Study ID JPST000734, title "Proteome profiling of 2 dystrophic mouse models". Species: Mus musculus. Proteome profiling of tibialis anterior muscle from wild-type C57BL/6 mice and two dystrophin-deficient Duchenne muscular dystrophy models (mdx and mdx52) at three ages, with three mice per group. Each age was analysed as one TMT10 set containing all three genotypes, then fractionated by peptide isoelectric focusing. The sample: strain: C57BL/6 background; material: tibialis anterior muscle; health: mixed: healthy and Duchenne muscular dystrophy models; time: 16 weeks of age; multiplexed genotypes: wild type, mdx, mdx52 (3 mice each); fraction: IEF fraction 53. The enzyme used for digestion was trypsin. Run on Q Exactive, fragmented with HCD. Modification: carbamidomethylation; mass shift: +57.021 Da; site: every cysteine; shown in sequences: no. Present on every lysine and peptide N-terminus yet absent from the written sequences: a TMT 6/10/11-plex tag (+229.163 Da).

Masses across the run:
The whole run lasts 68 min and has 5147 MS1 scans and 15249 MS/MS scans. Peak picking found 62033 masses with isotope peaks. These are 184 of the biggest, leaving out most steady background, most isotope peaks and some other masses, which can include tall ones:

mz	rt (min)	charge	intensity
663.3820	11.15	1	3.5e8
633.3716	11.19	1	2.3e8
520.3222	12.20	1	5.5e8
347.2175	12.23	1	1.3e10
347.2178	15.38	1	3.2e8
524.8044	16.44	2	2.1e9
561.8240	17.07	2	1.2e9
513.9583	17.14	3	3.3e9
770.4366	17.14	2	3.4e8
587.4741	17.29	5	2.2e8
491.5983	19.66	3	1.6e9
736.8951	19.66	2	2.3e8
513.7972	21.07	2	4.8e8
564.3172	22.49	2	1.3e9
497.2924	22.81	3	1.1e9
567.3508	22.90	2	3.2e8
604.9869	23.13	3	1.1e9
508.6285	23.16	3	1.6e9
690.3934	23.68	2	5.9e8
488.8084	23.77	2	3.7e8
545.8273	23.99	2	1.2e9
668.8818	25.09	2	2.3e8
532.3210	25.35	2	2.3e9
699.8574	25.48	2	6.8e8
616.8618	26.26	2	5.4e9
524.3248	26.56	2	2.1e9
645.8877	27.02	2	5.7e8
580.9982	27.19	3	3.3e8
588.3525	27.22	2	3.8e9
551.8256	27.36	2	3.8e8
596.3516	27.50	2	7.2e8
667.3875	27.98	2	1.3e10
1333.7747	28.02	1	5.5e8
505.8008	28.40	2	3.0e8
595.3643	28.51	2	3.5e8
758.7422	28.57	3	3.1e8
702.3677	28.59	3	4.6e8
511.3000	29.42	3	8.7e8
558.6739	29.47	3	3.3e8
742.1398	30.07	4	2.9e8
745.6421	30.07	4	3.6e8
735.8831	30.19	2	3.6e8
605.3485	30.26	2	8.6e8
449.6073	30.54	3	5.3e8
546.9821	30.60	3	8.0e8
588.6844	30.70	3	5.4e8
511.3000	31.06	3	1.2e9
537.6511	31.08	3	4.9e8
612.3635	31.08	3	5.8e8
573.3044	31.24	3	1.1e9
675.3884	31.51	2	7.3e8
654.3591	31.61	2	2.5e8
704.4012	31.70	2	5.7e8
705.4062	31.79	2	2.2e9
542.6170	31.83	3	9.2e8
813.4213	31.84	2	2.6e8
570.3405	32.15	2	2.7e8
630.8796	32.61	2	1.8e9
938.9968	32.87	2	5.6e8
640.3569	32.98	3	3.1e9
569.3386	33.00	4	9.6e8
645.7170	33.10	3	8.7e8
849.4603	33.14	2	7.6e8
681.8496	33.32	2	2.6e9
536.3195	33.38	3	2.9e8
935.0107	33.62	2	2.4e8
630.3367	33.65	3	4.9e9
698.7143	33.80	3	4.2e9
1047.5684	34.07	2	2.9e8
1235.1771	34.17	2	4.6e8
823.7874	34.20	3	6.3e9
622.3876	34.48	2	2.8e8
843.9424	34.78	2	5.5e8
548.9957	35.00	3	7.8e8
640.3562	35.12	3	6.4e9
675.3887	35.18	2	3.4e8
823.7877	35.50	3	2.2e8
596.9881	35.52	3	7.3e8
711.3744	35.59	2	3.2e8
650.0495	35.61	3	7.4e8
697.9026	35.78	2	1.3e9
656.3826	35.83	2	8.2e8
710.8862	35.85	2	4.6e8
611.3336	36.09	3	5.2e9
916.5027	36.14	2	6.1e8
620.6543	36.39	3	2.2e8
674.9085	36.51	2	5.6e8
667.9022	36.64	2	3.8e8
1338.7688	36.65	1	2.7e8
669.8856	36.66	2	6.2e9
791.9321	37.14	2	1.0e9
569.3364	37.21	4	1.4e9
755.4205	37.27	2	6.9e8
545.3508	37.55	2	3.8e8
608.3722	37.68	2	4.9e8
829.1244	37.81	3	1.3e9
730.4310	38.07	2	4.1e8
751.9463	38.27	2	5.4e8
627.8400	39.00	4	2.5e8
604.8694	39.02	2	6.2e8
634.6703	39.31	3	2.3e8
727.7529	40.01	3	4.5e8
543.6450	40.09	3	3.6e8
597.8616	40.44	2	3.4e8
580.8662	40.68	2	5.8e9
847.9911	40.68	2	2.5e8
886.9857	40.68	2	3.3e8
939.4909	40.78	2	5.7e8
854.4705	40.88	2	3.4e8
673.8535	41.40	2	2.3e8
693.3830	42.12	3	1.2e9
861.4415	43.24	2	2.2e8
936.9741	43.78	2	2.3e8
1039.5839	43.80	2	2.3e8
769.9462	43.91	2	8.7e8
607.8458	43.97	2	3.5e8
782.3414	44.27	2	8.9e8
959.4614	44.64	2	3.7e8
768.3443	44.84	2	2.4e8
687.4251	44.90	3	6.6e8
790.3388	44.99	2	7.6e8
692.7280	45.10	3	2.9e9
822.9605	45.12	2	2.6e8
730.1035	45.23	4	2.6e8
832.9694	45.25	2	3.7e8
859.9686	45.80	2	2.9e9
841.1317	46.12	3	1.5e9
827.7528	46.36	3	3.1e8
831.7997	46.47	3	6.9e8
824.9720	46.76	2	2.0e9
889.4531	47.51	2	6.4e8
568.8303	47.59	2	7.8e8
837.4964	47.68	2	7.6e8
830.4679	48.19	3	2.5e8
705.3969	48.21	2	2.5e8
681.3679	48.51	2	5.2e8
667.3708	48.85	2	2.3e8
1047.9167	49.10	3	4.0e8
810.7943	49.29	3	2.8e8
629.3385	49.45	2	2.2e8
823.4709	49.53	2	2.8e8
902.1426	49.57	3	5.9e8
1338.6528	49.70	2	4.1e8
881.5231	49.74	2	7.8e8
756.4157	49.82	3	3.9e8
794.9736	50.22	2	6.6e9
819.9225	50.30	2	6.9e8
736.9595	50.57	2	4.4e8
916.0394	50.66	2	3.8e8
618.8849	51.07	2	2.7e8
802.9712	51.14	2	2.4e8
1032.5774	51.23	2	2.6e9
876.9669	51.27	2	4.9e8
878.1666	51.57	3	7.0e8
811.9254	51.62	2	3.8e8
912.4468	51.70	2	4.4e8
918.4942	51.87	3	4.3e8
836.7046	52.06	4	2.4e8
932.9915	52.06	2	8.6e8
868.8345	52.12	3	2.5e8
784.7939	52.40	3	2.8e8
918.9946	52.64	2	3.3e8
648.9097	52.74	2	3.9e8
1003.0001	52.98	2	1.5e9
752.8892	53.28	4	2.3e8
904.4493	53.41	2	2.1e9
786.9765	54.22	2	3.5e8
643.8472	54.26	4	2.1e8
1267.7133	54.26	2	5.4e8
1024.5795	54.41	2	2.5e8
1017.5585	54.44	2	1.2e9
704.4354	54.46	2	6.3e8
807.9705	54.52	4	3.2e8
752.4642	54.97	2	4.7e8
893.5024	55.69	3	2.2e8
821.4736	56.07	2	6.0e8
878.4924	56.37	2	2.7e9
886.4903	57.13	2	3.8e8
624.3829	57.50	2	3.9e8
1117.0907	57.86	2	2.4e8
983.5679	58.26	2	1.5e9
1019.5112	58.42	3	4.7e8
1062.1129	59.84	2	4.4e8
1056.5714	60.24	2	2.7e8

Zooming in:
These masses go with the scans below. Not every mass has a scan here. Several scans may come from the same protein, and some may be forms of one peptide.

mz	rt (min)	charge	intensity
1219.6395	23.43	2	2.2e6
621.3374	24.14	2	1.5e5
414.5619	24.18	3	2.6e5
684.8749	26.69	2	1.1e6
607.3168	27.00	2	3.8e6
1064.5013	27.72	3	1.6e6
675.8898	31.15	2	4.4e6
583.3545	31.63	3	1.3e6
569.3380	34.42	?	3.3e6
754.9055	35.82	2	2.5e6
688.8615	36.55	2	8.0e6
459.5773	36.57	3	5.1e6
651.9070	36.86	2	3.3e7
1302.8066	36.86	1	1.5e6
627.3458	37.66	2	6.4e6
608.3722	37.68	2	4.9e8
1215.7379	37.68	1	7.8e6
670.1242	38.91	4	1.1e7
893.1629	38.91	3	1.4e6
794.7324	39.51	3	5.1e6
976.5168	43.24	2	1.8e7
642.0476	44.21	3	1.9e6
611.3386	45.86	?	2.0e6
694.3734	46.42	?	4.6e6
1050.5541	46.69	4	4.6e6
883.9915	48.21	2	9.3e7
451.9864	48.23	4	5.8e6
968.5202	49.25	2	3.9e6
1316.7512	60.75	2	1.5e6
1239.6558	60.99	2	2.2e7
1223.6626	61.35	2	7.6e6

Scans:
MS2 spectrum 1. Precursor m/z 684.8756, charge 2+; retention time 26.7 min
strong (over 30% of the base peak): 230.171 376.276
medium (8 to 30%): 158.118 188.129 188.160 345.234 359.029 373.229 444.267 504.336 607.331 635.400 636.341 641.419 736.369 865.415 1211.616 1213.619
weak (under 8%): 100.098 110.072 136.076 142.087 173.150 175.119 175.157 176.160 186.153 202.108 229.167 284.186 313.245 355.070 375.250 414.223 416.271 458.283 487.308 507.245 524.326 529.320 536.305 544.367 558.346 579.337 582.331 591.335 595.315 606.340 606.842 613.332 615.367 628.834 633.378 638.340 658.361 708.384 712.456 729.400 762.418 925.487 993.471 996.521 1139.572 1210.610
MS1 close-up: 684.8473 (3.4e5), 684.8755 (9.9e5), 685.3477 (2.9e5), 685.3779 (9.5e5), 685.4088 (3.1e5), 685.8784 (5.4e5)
Peak assignments:
y1 +K	376.276
y2 +Q	504.336
y3 +E	633.378
y4 +E	762.418
y5 +Y	925.487
y6 +A	996.521
b1 +E[Methyl]	373.229
b2 +A	444.267
b3 +Y	607.331
b4 +E	736.369
b5 +E	865.415
b6 +Q	993.471
y2-NH3	487.308
y3-H2O	615.367
a1	345.234
a2	416.271
a3	579.337
Imm-Y	136.076
whole tag	230.171
Suggested sequence: E[Methyl]AYEEQK
ID confidence: highly likely, 90%
Could also be: none in contention
Protein: ATP-binding cassette sub-family C member 9 (Abcc9, P70170)

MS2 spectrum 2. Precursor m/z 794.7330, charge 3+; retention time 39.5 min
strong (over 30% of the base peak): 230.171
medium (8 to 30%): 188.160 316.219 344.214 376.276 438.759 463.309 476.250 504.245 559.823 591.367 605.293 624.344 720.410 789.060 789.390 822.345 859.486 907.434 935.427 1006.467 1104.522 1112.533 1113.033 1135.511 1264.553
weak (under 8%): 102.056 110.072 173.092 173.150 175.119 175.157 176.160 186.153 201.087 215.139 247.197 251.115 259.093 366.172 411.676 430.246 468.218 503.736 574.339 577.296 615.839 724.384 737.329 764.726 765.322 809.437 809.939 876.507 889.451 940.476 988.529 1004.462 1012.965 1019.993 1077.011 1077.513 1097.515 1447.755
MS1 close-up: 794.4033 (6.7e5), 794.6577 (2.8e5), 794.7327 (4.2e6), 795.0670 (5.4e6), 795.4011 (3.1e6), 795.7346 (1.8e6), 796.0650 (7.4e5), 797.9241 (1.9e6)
Peak assignments:
y1 +K	376.276
y2 +S	463.309
y3 +Q	591.367
y4 +E	720.410
y5 +R	876.507
y5++	438.759
y7++ +LE	559.823
y8++ +E	624.344
y10 +AE	1447.755
y10++	724.384
y12++ +GL	809.437
y13++ +C	889.451
y15++ +CT	1019.993
b1 +N	344.214
b2 +C	504.245
b3 +T	605.293
b4 +C	765.322
b5 +G	822.345
b6 +L	935.427
b7 +A	1006.467
b8 +E	1135.511
b9 +E	1264.553
y3-NH3	574.339
y5-NH3	859.486
y5-NH3++	430.246
y6-NH3	988.529
a1	316.219
a2	476.250
a3	577.296
a4	737.329
a6	907.434
precursor-NH3+++	789.060
internal-AE-CO	173.092
internal-AE	201.087
internal-EE	259.093
Imm-E	102.056
whole tag	230.171
precursor-NH3+++ isotope	789.390
y12++ isotope	809.939
Suggested sequence: NCTCGLAEELEREQSK
ID confidence: almost certain, 99%
Could also be: none in contention
Protein: Anamorsin (Ciapin1, Q8WTY4)

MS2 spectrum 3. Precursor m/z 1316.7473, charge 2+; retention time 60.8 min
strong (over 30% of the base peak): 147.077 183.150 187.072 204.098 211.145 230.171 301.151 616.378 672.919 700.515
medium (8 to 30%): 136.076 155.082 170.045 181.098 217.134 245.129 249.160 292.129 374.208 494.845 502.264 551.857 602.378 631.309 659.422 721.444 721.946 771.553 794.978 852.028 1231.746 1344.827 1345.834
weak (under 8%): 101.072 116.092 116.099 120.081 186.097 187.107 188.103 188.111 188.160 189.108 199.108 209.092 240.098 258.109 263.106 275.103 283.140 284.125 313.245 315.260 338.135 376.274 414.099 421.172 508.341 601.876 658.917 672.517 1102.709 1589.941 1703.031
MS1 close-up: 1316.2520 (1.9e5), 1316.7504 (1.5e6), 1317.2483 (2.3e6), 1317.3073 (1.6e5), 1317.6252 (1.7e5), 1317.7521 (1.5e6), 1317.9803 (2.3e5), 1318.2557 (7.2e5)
Peak assignments:
y1 +Q	147.077
y2 +G	204.098
y3 +P	301.151
b2 +LK	700.515
b3 +A	771.553
b6 +PFS	1102.709
b7 +E	1231.746
b8 +L	1344.827
b9++ +P	721.444
b10++ +F	794.978
y2-NH3	187.072
y3-H2O	283.140
y3-NH3	284.125
a1	315.260
a2	672.517
internal-PG	155.082
internal-LP-CO	183.150
internal-LP	211.145
internal-PF-CO	217.134
internal-QE-H2O	240.098
internal-PF	245.129
internal-QE	258.109
internal-YQ	292.129
internal-PLY	374.208
internal-YQE	421.172
internal-PLYQ	502.264
internal-PLYQE	631.309
Imm-Q	101.072
Imm-F	120.081
Imm-Y	136.076
whole tag	230.171
b9++ isotope	721.946
b8 isotope	1345.834
Suggested sequence: LKAPFSELPFLPLYQEPGQ
ID confidence: almost certain, 99%
Could also be: none in contention
Protein: Isoform 2 of Nuclear receptor-interacting protein 2 (Nrip2, Q9JHR9-2)

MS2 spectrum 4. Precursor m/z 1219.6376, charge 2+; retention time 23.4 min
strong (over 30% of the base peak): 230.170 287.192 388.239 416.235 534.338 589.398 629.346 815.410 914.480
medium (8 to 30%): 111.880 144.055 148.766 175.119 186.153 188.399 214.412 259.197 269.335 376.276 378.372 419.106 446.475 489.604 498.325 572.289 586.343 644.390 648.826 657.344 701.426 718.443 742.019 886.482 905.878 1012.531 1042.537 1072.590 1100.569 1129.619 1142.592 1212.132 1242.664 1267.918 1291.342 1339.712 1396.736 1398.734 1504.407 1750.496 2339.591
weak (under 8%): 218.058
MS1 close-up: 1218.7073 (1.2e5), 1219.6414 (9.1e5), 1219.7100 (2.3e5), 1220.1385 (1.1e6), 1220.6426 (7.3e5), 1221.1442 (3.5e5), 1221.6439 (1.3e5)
Peak assignments:
y1 +R	175.119
y3 +GK	589.398
y4 +E	718.443
y8	1072.590
y9 +G	1129.619
y10 +P[Oxidation]	1242.664
y11 +P	1339.712
y12 +G	1396.736
b1 +G	287.192
b2 +E	416.235
b5 +P[Oxidation]GA	657.344
b7 +TG	815.410
b8 +V	914.480
b9 +Q	1042.537
a1	259.197
a2	388.239
a5	629.346
a8	886.482
whole tag	230.170
Suggested sequence: GEP[Oxidation]GATGVQGPP[Oxidation]GPAGEEGKR
ID confidence: more likely than not, 70%
Could also be: none in contention
Protein: Collagen alpha-1(I) chain (Col1a1, P11087), if the peptide is right

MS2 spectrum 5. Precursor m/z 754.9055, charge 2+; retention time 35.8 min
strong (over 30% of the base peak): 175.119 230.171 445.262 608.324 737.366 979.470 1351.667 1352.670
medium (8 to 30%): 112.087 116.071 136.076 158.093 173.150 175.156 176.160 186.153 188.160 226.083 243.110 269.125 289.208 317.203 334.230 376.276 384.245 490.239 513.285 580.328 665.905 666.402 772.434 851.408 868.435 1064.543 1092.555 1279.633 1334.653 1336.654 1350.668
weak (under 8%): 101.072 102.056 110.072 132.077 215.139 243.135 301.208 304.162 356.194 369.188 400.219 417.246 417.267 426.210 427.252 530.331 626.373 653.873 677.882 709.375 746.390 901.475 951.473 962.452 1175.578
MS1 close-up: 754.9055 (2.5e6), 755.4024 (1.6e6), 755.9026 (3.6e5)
Peak assignments:
y1 +R	175.119
y2 +E	304.162
y3 +L	417.246
y4 +L	530.331
y6 +NQ	772.434
y7 +E	901.475
y8 +Y	1064.543
b1 +S	317.203
b2 +Q	445.262
b3 +Y	608.324
b4 +E	737.366
b5 +N	851.408
b6 +Q	979.470
b7 +L	1092.555
y1-NH3	158.093
y3-NH3	400.219
y9-NH3	1175.578
b2-H2O	427.252
b6-NH3	962.452
a1	289.208
a2	417.267
a3	580.328
a4	709.375
a6	951.473
precursor-NH3++	746.390
internal-LE-CO	215.139
internal-NQ	243.110
internal-LE	243.135
internal-NQL	356.194
Imm-Q	101.072
Imm-E	102.056
Imm-R-NH3	112.087
Imm-Y	136.076
whole tag	230.171
Suggested sequence: SQYENQLLER
ID confidence: highly likely, 90%
Could also be: none in contention
Protein: Interferon-induced very large GTPase 1 (Gvin1, Q80SU7)

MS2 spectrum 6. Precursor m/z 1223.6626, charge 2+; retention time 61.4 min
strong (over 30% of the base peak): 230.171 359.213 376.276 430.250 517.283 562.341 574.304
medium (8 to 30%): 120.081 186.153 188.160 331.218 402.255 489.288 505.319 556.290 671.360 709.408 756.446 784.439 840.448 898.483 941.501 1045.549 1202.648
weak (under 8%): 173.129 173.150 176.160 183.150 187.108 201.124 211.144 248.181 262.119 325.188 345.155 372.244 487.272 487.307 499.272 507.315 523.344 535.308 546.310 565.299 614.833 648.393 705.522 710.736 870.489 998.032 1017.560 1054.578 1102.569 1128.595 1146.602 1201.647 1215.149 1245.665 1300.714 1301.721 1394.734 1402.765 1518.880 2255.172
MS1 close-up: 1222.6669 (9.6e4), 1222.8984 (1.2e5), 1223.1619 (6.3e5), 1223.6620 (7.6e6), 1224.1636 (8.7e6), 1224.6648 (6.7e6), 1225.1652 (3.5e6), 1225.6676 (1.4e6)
Peak assignments:
y1 +K	376.276
y2 +E	505.319
y3 +G	562.341
y4 +F	709.408
y5 +M	840.448
y6 +T	941.501
y7 +L	1054.578
y8 +F	1201.647
y9 +V	1300.714
b1 +E	359.213
b2 +A	430.250
b3 +S	517.283
b4 +G	574.304
b5 +P	671.360
b6 +I	784.439
b7 +N	898.483
b8 +F	1045.549
b9 +T	1146.602
b10 +V	1245.665
y2-H2O	487.307
b3-H2O	499.272
b4-H2O	556.290
b9-H2O	1128.595
a1	331.218
a2	402.255
a3	489.288
a4	546.310
a6	756.446
a7	870.489
a8	1017.560
precursor-NH3++	1215.149
internal-TV-CO	173.129
internal-PI-CO	183.150
internal-TV	201.124
internal-PI	211.144
internal-NF	262.119
internal-PIN	325.188
Imm-F	120.081
whole tag	230.171
y8 isotope	1202.648
y9 isotope	1301.721
Suggested sequence: EASGPINFTVFLTMFGEK
ID confidence: almost certain, 99%
Could also be: none in contention
Protein: Myosin regulatory light chain 11 (Myl11, P97457)

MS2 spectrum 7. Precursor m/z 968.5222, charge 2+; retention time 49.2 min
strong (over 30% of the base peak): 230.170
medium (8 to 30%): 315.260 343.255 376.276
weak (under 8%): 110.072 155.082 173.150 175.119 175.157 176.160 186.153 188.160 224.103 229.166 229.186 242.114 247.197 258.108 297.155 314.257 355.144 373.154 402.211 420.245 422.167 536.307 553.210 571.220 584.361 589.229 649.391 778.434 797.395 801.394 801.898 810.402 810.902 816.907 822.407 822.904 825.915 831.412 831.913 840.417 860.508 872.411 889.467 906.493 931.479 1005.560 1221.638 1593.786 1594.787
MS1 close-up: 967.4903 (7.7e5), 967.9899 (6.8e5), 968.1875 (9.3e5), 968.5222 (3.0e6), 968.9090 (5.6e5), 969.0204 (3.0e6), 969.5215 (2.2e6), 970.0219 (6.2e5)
Peak assignments:
y1 +K	376.276
y2 +C	536.307
y3 +L	649.391
y4 +E	778.434
y5 +Q	906.493
y6 +V	1005.560
y8 +SE	1221.638
y12	1593.786
y12++	797.395
b1 +I	343.255
b4 +PGS	584.361
b7 +MSE	931.479
y5-NH3	889.467
a1	315.260
internal-PGS-H2O	224.103
internal-PGS	242.114
internal-PGSM	373.154
internal-PGSMSE	589.229
whole tag	230.170
y12 isotope	1594.787
Suggested sequence: IPGSMSEVQELCK
ID confidence: almost certain, 99%
Could also be: none in contention
Protein: Troponin I, fast skeletal muscle (Tnni2, P13412)

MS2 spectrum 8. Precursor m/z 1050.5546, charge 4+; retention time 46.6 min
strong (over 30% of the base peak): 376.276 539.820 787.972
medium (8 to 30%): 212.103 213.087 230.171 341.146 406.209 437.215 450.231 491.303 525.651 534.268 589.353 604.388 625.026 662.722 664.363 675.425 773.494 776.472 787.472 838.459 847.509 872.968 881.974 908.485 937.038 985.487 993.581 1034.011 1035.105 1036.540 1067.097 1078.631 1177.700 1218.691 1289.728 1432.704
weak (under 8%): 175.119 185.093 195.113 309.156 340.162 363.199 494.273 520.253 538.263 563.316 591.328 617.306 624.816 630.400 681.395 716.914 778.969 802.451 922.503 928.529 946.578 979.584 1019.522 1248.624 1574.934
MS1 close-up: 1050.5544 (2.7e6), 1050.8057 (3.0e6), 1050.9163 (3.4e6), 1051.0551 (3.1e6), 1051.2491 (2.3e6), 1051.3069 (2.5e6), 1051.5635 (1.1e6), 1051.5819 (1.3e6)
Peak assignments:
y1 +R	175.119
y3 +TS	363.199
y4 +S	450.231
y5 +L	563.316
y6 +T	664.363
y8 +PF	908.485
y9 +Q	1036.540
y11 +PD	1248.624
y11++	624.816
y13 +PS	1432.704
y18++	985.487
y19++ +P	1034.011
b3 +AKD	773.494
b5++ +KE	630.400
b8 +SLD	1574.934
b8++	787.972
b8+++	525.651
b11++ +PSN	937.038
b11+++	625.026
b12++ +L	993.581
b12+++	662.722
b13++ +M[Oxidation]	1067.097
y9-NH3	1019.522
b8-H2O++	778.969
b11-NH3++	928.529
internal-PS	185.093
internal-PP	195.113
internal-PN	212.103
internal-DP	213.087
internal-PPN	309.156
internal-PNQ	340.162
internal-PDQ	341.146
internal-PPPN	406.209
internal-PPNQ	437.215
internal-PPPNQ	534.268
internal-PPNQT	538.263
whole tag	230.171
Suggested sequence: AKDKESLDPSNLM[Oxidation]PPPNQTPSPDQPFTLSTSR
ID confidence: almost certain, 99%
Could also be: none in contention
Protein: Holocytochrome c-type synthase (Hccs, P53702)

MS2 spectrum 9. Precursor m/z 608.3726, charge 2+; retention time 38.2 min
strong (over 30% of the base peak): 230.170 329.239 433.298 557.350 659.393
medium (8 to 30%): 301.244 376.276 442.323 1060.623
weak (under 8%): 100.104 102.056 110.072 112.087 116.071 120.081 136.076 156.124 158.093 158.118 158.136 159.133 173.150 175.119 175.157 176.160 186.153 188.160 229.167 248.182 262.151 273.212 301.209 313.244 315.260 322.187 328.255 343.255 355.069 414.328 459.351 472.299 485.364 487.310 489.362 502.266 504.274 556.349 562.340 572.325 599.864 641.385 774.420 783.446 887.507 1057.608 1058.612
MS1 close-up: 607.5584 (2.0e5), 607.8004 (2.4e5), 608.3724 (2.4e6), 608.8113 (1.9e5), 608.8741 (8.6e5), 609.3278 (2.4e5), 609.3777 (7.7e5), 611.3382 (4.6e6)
Peak assignments:
y1 +K	376.276
y2 +G	433.298
y3 +E	562.340
y4 +P	659.393
y5 +D	774.420
y6 +L	887.507
b1 +V	329.239
b2 +L	442.323
b3 +D	557.350
b5 +PE	783.446
y4-H2O	641.385
a1	301.244
a2	414.328
precursor-NH3++	599.864
Imm-E	102.056
whole tag	230.170
Suggested sequence: VLDPEGK
ID confidence: almost certain, 99%
Could also be: none in contention
Protein: Myosin regulatory light chain 11 (Myl11, P97457) (or a close relative)

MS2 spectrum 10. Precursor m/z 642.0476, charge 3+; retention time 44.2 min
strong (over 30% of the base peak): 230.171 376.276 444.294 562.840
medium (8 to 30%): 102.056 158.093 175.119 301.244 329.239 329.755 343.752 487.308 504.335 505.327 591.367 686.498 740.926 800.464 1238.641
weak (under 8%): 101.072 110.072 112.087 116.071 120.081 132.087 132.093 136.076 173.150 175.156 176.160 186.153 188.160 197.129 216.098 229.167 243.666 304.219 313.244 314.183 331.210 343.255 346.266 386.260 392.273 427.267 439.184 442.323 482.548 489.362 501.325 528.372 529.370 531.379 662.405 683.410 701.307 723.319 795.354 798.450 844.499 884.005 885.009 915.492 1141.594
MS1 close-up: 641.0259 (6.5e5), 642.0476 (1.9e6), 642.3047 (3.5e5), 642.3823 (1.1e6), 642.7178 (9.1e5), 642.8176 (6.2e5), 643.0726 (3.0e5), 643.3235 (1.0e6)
Peak assignments:
y1 +R	175.119
y3 +GV	331.210
y4 +L	444.294
y7 +LQD	800.464
y8 +D	915.492
y10 +PE	1141.594
y11 +P	1238.641
y12++ +K	798.450
b1 +V	329.239
b2 +K	686.498
b2++	343.752
b5++ +PPE	505.327
b6++ +D	562.840
b8++ +LQ	683.410
b9++ +D	740.926
y1-NH3	158.093
y3-NH3	314.183
y4-NH3	427.267
a1	301.244
internal-PPED	439.184
Imm-Q	101.072
Imm-E	102.056
Imm-R-NH3	112.087
whole tag	230.171
Suggested sequence: VKPPEDLQDLGVR
ID confidence: almost certain, 99%
Could also be: none in contention
Protein: ATP-binding cassette sub-family C member 9 (Abcc9, P70170)

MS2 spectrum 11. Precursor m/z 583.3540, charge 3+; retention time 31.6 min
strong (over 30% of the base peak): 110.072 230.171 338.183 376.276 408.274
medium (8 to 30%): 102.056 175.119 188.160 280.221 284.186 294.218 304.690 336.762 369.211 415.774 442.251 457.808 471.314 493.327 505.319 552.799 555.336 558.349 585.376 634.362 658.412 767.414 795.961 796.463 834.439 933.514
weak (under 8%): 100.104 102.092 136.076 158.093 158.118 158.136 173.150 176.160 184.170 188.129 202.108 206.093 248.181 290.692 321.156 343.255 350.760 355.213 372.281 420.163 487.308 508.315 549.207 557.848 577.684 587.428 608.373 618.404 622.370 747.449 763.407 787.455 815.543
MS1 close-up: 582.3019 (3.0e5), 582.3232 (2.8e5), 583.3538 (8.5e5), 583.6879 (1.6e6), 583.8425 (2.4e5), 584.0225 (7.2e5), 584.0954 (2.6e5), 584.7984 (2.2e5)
Peak assignments:
y1 +K	376.276
y2 +E	505.319
y3 +E	634.362
y4 +E	763.407
y5 +A	834.439
y6 +V	933.514
b1 +K	587.428
b1++	294.218
b2++ +I	350.760
b3 +D	815.543
b3++	408.274
b4++ +V	457.808
b5++ +A	493.327
b6++ +E	557.848
b7++ +E	622.370
y2-H2O	487.308
Imm-E	102.056
whole tag	230.171
b6++ isotope	558.349
Suggested sequence: KIDVAEEEK
ID confidence: almost certain, 99%
Could also be: none in contention
Protein: Troponin I, fast skeletal muscle (Tnni2, P13412)

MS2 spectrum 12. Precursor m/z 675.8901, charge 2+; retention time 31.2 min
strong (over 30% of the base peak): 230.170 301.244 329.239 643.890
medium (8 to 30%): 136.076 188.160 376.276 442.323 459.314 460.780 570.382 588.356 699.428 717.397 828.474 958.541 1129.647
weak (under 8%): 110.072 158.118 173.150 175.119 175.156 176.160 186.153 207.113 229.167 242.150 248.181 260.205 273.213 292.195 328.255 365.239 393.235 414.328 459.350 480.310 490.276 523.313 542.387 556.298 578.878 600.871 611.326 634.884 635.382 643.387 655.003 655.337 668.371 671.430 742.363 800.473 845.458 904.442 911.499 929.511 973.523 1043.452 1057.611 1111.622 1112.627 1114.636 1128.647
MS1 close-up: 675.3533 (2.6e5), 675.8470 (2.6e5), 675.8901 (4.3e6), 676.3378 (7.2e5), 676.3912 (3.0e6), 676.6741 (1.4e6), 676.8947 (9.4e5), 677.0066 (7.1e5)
Peak assignments:
y1 +K	376.276
y2 +M[Oxidation]	523.313
b1 +V	329.239
b2 +L	442.323
b3 +Q	570.382
b4 +E	699.428
b5 +E	828.474
y2-CH4SO	459.314
y3-CH4SO	588.356
y4-CH4SO	717.397
y5-CH4SO	845.458
y6-CH4SO	958.541
b6-CH4SO	911.499
a1	301.244
a2	414.328
a3	542.387
a4	671.430
a5	800.473
precursor-CH4SO++	643.890
whole tag	230.170
Suggested sequence: VLQEEM[Oxidation]K
ID confidence: almost certain, 99%
Could also be: none in contention
Protein: Elongation factor-like GTPase 1 (Efl1, Q8C0D5)

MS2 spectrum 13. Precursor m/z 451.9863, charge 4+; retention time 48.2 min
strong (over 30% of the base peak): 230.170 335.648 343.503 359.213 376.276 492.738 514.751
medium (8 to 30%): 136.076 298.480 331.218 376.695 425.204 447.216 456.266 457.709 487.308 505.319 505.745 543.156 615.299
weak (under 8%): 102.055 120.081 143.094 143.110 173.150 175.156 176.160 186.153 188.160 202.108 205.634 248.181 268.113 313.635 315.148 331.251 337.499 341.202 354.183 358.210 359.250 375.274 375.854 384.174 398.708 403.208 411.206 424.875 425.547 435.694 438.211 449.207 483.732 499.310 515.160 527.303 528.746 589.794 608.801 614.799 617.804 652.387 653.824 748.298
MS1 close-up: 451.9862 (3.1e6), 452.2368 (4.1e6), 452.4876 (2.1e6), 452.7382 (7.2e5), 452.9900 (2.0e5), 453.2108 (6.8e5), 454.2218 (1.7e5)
Peak assignments: none made
Suggested sequence: unidentified

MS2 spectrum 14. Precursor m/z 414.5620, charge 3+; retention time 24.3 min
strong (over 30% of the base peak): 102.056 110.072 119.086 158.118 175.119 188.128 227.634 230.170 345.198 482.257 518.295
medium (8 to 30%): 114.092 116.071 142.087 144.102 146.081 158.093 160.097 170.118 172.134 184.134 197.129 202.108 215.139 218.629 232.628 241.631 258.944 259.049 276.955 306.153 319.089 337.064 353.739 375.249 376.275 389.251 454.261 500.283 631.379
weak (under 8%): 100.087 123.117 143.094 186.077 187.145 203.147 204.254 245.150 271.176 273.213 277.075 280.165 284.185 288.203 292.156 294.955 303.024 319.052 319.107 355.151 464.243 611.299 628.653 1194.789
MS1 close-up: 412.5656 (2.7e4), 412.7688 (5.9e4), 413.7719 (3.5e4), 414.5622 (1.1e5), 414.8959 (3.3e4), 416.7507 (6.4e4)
Peak assignments:
y1 +R	175.119
y2 +L	288.203
y3 +T	389.251
y4 +E	518.295
y5 +L	631.379
b1 +D	345.198
b2 +H	482.257
b2++	241.631
b3 +E	611.299
b3++	306.153
y1-NH3	158.093
y2-NH3	271.176
y4-H2O	500.283
b2-H2O	464.243
b2-H2O++	232.628
a2	454.261
Imm-E	102.056
Imm-H	110.072
whole tag	230.170
Suggested sequence: DHELETLR
ID confidence: almost certain, 99%
Could also be: none in contention
Protein: Centrosome-associated protein CEP250 (Cep250, Q60952)

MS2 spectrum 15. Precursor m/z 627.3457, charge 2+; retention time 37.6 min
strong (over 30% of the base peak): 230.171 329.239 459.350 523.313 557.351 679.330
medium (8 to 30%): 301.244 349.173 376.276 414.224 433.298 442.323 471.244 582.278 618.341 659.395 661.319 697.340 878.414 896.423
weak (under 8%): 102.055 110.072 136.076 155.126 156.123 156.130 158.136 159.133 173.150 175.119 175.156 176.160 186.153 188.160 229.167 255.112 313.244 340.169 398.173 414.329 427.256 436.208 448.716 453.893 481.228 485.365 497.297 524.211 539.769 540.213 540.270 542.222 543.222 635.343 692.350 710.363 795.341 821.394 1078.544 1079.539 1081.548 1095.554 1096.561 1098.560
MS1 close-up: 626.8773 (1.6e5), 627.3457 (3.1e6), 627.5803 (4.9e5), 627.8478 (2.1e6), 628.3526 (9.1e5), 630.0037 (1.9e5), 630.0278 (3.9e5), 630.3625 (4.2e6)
Peak assignments: none made
Suggested sequence: unknown

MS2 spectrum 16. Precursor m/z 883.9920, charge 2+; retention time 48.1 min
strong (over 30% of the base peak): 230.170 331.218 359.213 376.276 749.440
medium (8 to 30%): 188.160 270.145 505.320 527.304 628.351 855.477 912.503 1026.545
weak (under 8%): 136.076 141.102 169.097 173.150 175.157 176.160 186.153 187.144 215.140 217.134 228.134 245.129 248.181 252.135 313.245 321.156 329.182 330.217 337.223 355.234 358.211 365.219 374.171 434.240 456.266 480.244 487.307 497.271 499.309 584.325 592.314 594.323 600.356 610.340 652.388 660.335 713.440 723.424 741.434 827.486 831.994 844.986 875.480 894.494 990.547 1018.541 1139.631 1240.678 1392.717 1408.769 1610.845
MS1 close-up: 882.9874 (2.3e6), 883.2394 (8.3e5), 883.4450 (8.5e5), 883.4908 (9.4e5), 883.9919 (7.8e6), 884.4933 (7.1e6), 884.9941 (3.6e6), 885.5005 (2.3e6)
Peak assignments:
y1 +K	376.276
y2 +E	505.320
y3 +F	652.388
y4 +P	749.440
y5 +Y	912.503
y6 +N	1026.545
y7 +I	1139.631
y8 +T	1240.678
y10 +PA	1408.769
b1 +E	359.213
b2 +P	456.266
b3 +A	527.304
b4 +T	628.351
b5 +I	741.434
b6 +N	855.477
b7 +Y	1018.541
y2-H2O	487.307
y5-H2O	894.494
b4-H2O	610.340
b5-H2O	723.424
a1	331.218
a3	499.309
a4	600.356
a5	713.440
a6	827.486
a7	990.547
precursor-NH3++	875.480
internal-PA-CO	141.102
internal-PA	169.097
internal-TI-CO	187.144
internal-TI	215.140
internal-PF-CO	217.134
internal-IN	228.134
internal-PF	245.129
internal-PAT-H2O	252.135
internal-PAT	270.145
internal-TIN	329.182
internal-PFE	374.171
internal-PATIN	497.271
internal-PATINY	660.335
Imm-Y	136.076
whole tag	230.170
Suggested sequence: EPATINYPFEK
ID confidence: almost certain, 99%
Could also be: none in contention
Protein: NADH dehydrogenase [ubiquinone] iron-sulfur protein 8, mitochondrial (Ndufs8, Q8K3J1)

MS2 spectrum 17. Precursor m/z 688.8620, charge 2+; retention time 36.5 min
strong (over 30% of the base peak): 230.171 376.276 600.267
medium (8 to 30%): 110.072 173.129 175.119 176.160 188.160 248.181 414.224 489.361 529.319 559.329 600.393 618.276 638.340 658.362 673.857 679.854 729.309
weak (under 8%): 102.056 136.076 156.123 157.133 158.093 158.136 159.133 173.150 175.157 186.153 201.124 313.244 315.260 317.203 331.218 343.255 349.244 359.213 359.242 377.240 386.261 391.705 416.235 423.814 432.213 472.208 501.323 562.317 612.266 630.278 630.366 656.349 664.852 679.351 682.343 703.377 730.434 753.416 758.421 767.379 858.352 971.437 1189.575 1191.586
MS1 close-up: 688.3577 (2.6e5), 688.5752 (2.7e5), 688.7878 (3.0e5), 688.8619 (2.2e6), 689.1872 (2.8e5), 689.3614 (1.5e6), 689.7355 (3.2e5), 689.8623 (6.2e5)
Peak assignments:
y1 +K	376.276
y2 +I	489.361
y3 +E[Cation:Ca]	656.349
b1 +F	377.240
y1-NH3	359.242
y3-H2O	638.340
y4-H2O	767.379
a1	349.244
precursor-H2O++	679.854
Imm-E	102.056
whole tag	230.171
Suggested sequence: FSQEEIK, carrying a calcium ion in place of two protons (+37.947 Da) at an undetermined site
ID confidence: highly likely, 90%
Could also be: none in contention
Protein: Myosin regulatory light chain 11 (Myl11, P97457) (or a close relative)

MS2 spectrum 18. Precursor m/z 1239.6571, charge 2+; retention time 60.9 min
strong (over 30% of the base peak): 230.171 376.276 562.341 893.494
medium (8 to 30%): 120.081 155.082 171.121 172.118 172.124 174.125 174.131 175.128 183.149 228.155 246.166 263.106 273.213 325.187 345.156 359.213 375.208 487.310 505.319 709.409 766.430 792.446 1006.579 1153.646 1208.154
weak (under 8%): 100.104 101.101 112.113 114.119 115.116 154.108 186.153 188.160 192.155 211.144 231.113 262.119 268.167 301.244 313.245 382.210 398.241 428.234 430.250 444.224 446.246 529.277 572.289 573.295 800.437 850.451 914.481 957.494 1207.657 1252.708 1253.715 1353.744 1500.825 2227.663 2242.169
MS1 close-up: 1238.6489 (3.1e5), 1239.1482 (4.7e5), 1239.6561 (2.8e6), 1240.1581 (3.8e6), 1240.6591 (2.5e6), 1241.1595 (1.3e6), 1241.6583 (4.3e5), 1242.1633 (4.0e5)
Peak assignments: none made
Suggested sequence: unassigned

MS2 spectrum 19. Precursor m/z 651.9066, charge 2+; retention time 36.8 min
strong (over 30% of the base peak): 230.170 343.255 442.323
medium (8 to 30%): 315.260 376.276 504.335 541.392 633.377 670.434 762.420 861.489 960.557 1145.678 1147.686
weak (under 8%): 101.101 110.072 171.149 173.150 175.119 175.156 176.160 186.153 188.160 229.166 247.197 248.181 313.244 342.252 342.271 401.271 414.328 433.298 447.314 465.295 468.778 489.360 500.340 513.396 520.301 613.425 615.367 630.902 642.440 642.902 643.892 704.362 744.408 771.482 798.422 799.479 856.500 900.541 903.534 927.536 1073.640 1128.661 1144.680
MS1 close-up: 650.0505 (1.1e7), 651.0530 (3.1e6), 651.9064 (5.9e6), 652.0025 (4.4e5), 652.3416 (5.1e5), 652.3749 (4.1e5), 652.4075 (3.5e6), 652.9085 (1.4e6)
Peak assignments:
y1 +K	376.276
y2 +A	447.314
y3 +G	504.335
y4 +E	633.377
y5 +E	762.420
y6 +V	861.489
y7 +V	960.557
b1 +I	343.255
b2 +V	442.323
b3 +V	541.392
b4 +E	670.434
b5 +E	799.479
b6 +G	856.500
b7 +A	927.536
y4-H2O	615.367
y5-H2O	744.408
a1	315.260
a2	414.328
a3	513.396
a4	642.440
a5	771.482
precursor-H2O++	642.902
whole tag	230.170
Suggested sequence: IVVEEGAK
ID confidence: almost certain, 99%
Could also be: none in contention
Protein: Pyruvate dehydrogenase protein X component, mitochondrial (Pdhx, Q8BKZ9)

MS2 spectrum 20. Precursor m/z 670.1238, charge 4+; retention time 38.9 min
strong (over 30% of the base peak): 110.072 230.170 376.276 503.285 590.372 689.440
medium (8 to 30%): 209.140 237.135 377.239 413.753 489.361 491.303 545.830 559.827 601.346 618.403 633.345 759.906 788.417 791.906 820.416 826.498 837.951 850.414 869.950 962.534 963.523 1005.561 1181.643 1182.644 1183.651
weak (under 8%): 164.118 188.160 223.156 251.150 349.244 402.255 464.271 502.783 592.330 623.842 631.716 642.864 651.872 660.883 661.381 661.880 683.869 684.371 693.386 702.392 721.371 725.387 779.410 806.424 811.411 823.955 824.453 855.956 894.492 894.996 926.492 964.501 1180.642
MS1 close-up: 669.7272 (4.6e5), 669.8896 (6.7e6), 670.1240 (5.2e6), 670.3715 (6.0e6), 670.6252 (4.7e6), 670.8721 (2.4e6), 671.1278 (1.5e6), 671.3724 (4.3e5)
Peak assignments:
y1 +K	376.276
y2 +D	491.303
y3 +V	590.372
y4 +V	689.440
y5 +H	826.498
y5++	413.753
b3++ +SKE	402.255
b5 +SD	1005.561
b5++	503.285
b6++ +I	559.827
b7++ +M[Oxidation]	633.345
b8++ +T	683.869
b10++ +TN[Deamidated]	791.906
b11++ +G	820.416
b12++ +V	869.950
b13++ +I	926.492
b9-H2O++	725.387
b11-H2O++	811.411
internal-HV-CO	209.140
internal-IH-CO	223.156
internal-HV	237.135
internal-IH	251.150
Imm-H	110.072
whole tag	230.170
b8++ isotope	684.371
Suggested sequence: SKESDIM[Oxidation]TTN[Deamidated]GVIHVVDK
ID confidence: highly likely, 95%
Could also be: none in contention
Protein: Periostin (Postn, Q62009)

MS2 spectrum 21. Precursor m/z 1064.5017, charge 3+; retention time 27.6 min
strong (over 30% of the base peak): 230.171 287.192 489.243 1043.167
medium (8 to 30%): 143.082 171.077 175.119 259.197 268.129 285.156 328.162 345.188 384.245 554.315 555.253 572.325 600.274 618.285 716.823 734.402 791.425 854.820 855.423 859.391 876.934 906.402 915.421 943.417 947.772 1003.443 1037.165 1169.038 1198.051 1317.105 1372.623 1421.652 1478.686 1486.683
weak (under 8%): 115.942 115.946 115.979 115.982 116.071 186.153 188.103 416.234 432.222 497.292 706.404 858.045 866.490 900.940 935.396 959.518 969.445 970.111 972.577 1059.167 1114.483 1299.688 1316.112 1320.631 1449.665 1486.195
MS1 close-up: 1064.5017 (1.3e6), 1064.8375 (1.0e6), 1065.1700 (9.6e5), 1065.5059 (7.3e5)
Peak assignments:
y1 +R	175.119
y3 +P[Oxidation]G	345.188
y4 +S	432.222
y5 +G	489.243
y6 +E	618.285
y9 +P[Oxidation]GA	859.391
y11 +GS	1003.443
y15++	716.823
y20++	943.417
y25++	1169.038
b1 +G	287.192
b2 +P	384.245
b3 +P[Oxidation]	497.292
b4 +G	554.315
b7 +P[Oxidation]MG	855.423
y3-NH3	328.162
y6-H2O	600.274
y12-H2O	1114.483
y19-NH3++	906.402
a1	259.197
internal-PP[Oxidation]G	268.129
whole tag	230.171
Suggested sequence: GPP[Oxidation]GP[Oxidation]MGPP[Oxidation]GLAGPP[Oxidation]GESGREGSP[Oxidation]GAEGSP[Oxidation]GR
ID confidence: less likely, 20%
Could also be: GPP[Oxidation]GPM[Oxidation]GP[Oxidation]PGLAGPP[Oxidation]GESGREGSP[Oxidation]GAEGSP[Oxidation]GR (less likely, 15%)
The doubt is over which residue is modified.
Protein: Collagen alpha-1(I) chain (Col1a1, P11087), if the peptide is right

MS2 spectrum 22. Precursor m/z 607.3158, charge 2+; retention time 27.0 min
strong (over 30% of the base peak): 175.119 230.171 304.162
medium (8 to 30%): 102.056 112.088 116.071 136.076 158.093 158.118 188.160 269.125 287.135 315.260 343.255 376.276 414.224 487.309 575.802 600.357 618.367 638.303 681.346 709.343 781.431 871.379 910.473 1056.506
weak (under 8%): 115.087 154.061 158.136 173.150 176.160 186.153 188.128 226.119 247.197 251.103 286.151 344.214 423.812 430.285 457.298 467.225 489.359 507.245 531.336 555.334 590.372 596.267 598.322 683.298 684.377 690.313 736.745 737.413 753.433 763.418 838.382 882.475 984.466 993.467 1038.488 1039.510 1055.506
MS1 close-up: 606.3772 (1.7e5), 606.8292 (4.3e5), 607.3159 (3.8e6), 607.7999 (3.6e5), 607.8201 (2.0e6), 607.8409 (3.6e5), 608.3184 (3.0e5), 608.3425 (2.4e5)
Peak assignments:
y1 +R	175.119
y2 +E	304.162
y4 +YE	596.267
y5 +S	683.298
y7 +ST	871.379
b1 +I	343.255
b2 +S	430.285
b3 +T	531.336
b4 +S	618.367
b5 +Y	781.431
b6 +E	910.473
b7 +E	1039.510
y1-NH3	158.093
y2-H2O	286.151
y2-NH3	287.135
b4-H2O	600.357
b5-H2O	763.418
a1	315.260
a4	590.372
a5	753.433
a6	882.475
internal-SY	251.103
Imm-E	102.056
Imm-R-NH3	112.088
Imm-Y	136.076
whole tag	230.171
Suggested sequence: ISTSYEER
ID confidence: almost certain, 99%
Could also be: none in contention
Protein: WD repeat-containing protein 7 (Wdr7, Q920I9)

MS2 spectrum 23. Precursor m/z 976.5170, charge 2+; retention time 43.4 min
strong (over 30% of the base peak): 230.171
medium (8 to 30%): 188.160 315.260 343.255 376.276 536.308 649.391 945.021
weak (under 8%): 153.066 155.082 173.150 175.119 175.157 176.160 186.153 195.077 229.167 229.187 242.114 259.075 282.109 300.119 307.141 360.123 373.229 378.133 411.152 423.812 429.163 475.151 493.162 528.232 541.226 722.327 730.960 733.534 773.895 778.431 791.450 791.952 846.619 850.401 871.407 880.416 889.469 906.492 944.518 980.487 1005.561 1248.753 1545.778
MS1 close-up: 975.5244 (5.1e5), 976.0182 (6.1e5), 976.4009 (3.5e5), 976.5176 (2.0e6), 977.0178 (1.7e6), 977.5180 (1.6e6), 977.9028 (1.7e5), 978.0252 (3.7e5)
Relative to scan 7, the neutral mass is about 15.99 Da heavier. Shared peaks include scan 7's b1, y1, y2, y3, y4, y5 and y6.
Peak assignments:
y1 +K	376.276
y2 +C	536.308
y3 +L	649.391
y4 +E	778.431
y5 +Q	906.492
y6 +V	1005.561
b1 +I	343.255
y5-NH3	889.469
y12-CH4SO	1545.778
a1	315.260
precursor-CH4SO++	944.518
internal-PGS	242.114
whole tag	230.171
precursor-CH4SO++ isotope	945.021
Suggested sequence: IPGSM[Oxidation]SEVQELCK
ID confidence: about even, 50%
Could also be: IP[Oxidation]GSMSEVQELCK (about even, 45%)
The doubt is over which residue is modified.
Protein: Troponin I, fast skeletal muscle (Tnni2, P13412)

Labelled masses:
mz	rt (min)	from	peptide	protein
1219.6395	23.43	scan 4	GEP[Oxidation]GATGVQGPP[Oxidation]GPAGEEGKR (uncertain)	Col1a1, if the peptide is right
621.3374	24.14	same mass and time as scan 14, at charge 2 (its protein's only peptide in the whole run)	DHELETLR	Cep250 (rests on one peptide)
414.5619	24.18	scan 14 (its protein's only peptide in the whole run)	DHELETLR	Cep250 (rests on one peptide)
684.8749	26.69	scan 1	E[Methyl]AYEEQK	Abcc9
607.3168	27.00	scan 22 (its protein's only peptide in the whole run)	ISTSYEER	Wdr7 (rests on one peptide)
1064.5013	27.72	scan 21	GPP[Oxidation]GP[Oxidation]MGPP[Oxidation]GLAGPP[Oxidation]GESGREGSP[Oxidation]GAEGSP[Oxidation]GR (only a guess)	Col1a1, if the peptide is right
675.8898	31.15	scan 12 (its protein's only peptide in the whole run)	VLQEEM[Oxidation]K	Efl1 (rests on one peptide)
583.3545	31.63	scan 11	KIDVAEEEK	Tnni2
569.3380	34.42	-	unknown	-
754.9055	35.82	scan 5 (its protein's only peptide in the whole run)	SQYENQLLER	Gvin1 (rests on one peptide)
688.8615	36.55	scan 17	FSQEEIK + a calcium ion in place of two protons (+37.947 Da) (site open)	Myl11 (or a close relative)
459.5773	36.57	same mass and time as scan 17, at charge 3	FSQEEIK, carrying a calcium ion in place of two protons (+37.947 Da) at an undetermined site	Myl11 (or a close relative)
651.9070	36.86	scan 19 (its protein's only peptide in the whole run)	IVVEEGAK	Pdhx (rests on one peptide)
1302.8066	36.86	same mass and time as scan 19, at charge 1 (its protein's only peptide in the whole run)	IVVEEGAK	Pdhx (rests on one peptide)
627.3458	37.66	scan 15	unknown	-
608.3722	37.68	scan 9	VLDPEGK	Myl11 (or a close relative)
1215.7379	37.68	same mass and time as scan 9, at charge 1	VLDPEGK	Myl11 (or a close relative)
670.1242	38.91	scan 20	SKESDIM[Oxidation]TTN[Deamidated]GVIHVVDK	Postn
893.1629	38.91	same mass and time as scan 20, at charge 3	SKESDIM[Oxidation]TTN[Deamidated]GVIHVVDK	Postn
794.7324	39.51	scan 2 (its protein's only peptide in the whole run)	NCTCGLAEELEREQSK	Ciapin1 (rests on one peptide)
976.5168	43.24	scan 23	IPGSM[Oxidation]SEVQELCK (site uncertain)	Tnni2
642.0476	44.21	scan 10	VKPPEDLQDLGVR	Abcc9
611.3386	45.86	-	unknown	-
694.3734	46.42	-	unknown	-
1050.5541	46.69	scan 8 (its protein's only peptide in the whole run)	AKDKESLDPSNLM[Oxidation]PPPNQTPSPDQPFTLSTSR	Hccs (rests on one peptide)
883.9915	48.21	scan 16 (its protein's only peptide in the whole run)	EPATINYPFEK	Ndufs8 (rests on one peptide)
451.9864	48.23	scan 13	unknown	-
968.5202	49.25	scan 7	IPGSMSEVQELCK	Tnni2
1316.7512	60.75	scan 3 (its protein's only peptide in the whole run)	LKAPFSELPFLPLYQEPGQ	Nrip2 (rests on one peptide)
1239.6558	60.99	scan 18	unknown	-
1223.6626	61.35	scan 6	EASGPINFTVFLTMFGEK	Myl11

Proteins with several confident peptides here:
- Scans 1 and 10: 2 peptides of ATP-binding cassette sub-family C member 9 (Abcc9, P70170). These scans cover residues 202-214 and 266-272 of its 1546 residues.
- Scans 6, 9 and 17: 3 peptides of Myosin regulatory light chain 11 (Myl11, P97457). These scans cover residues 73-90, 106-112 and 131-137 of its 169 residues. 2 of the peptides could also come from a close relative.
- Scans 7, 11 and 23: 2 peptides of Troponin I, fast skeletal muscle (Tnni2, P13412). These scans cover residues 54-66 and 71-79 of its 182 residues.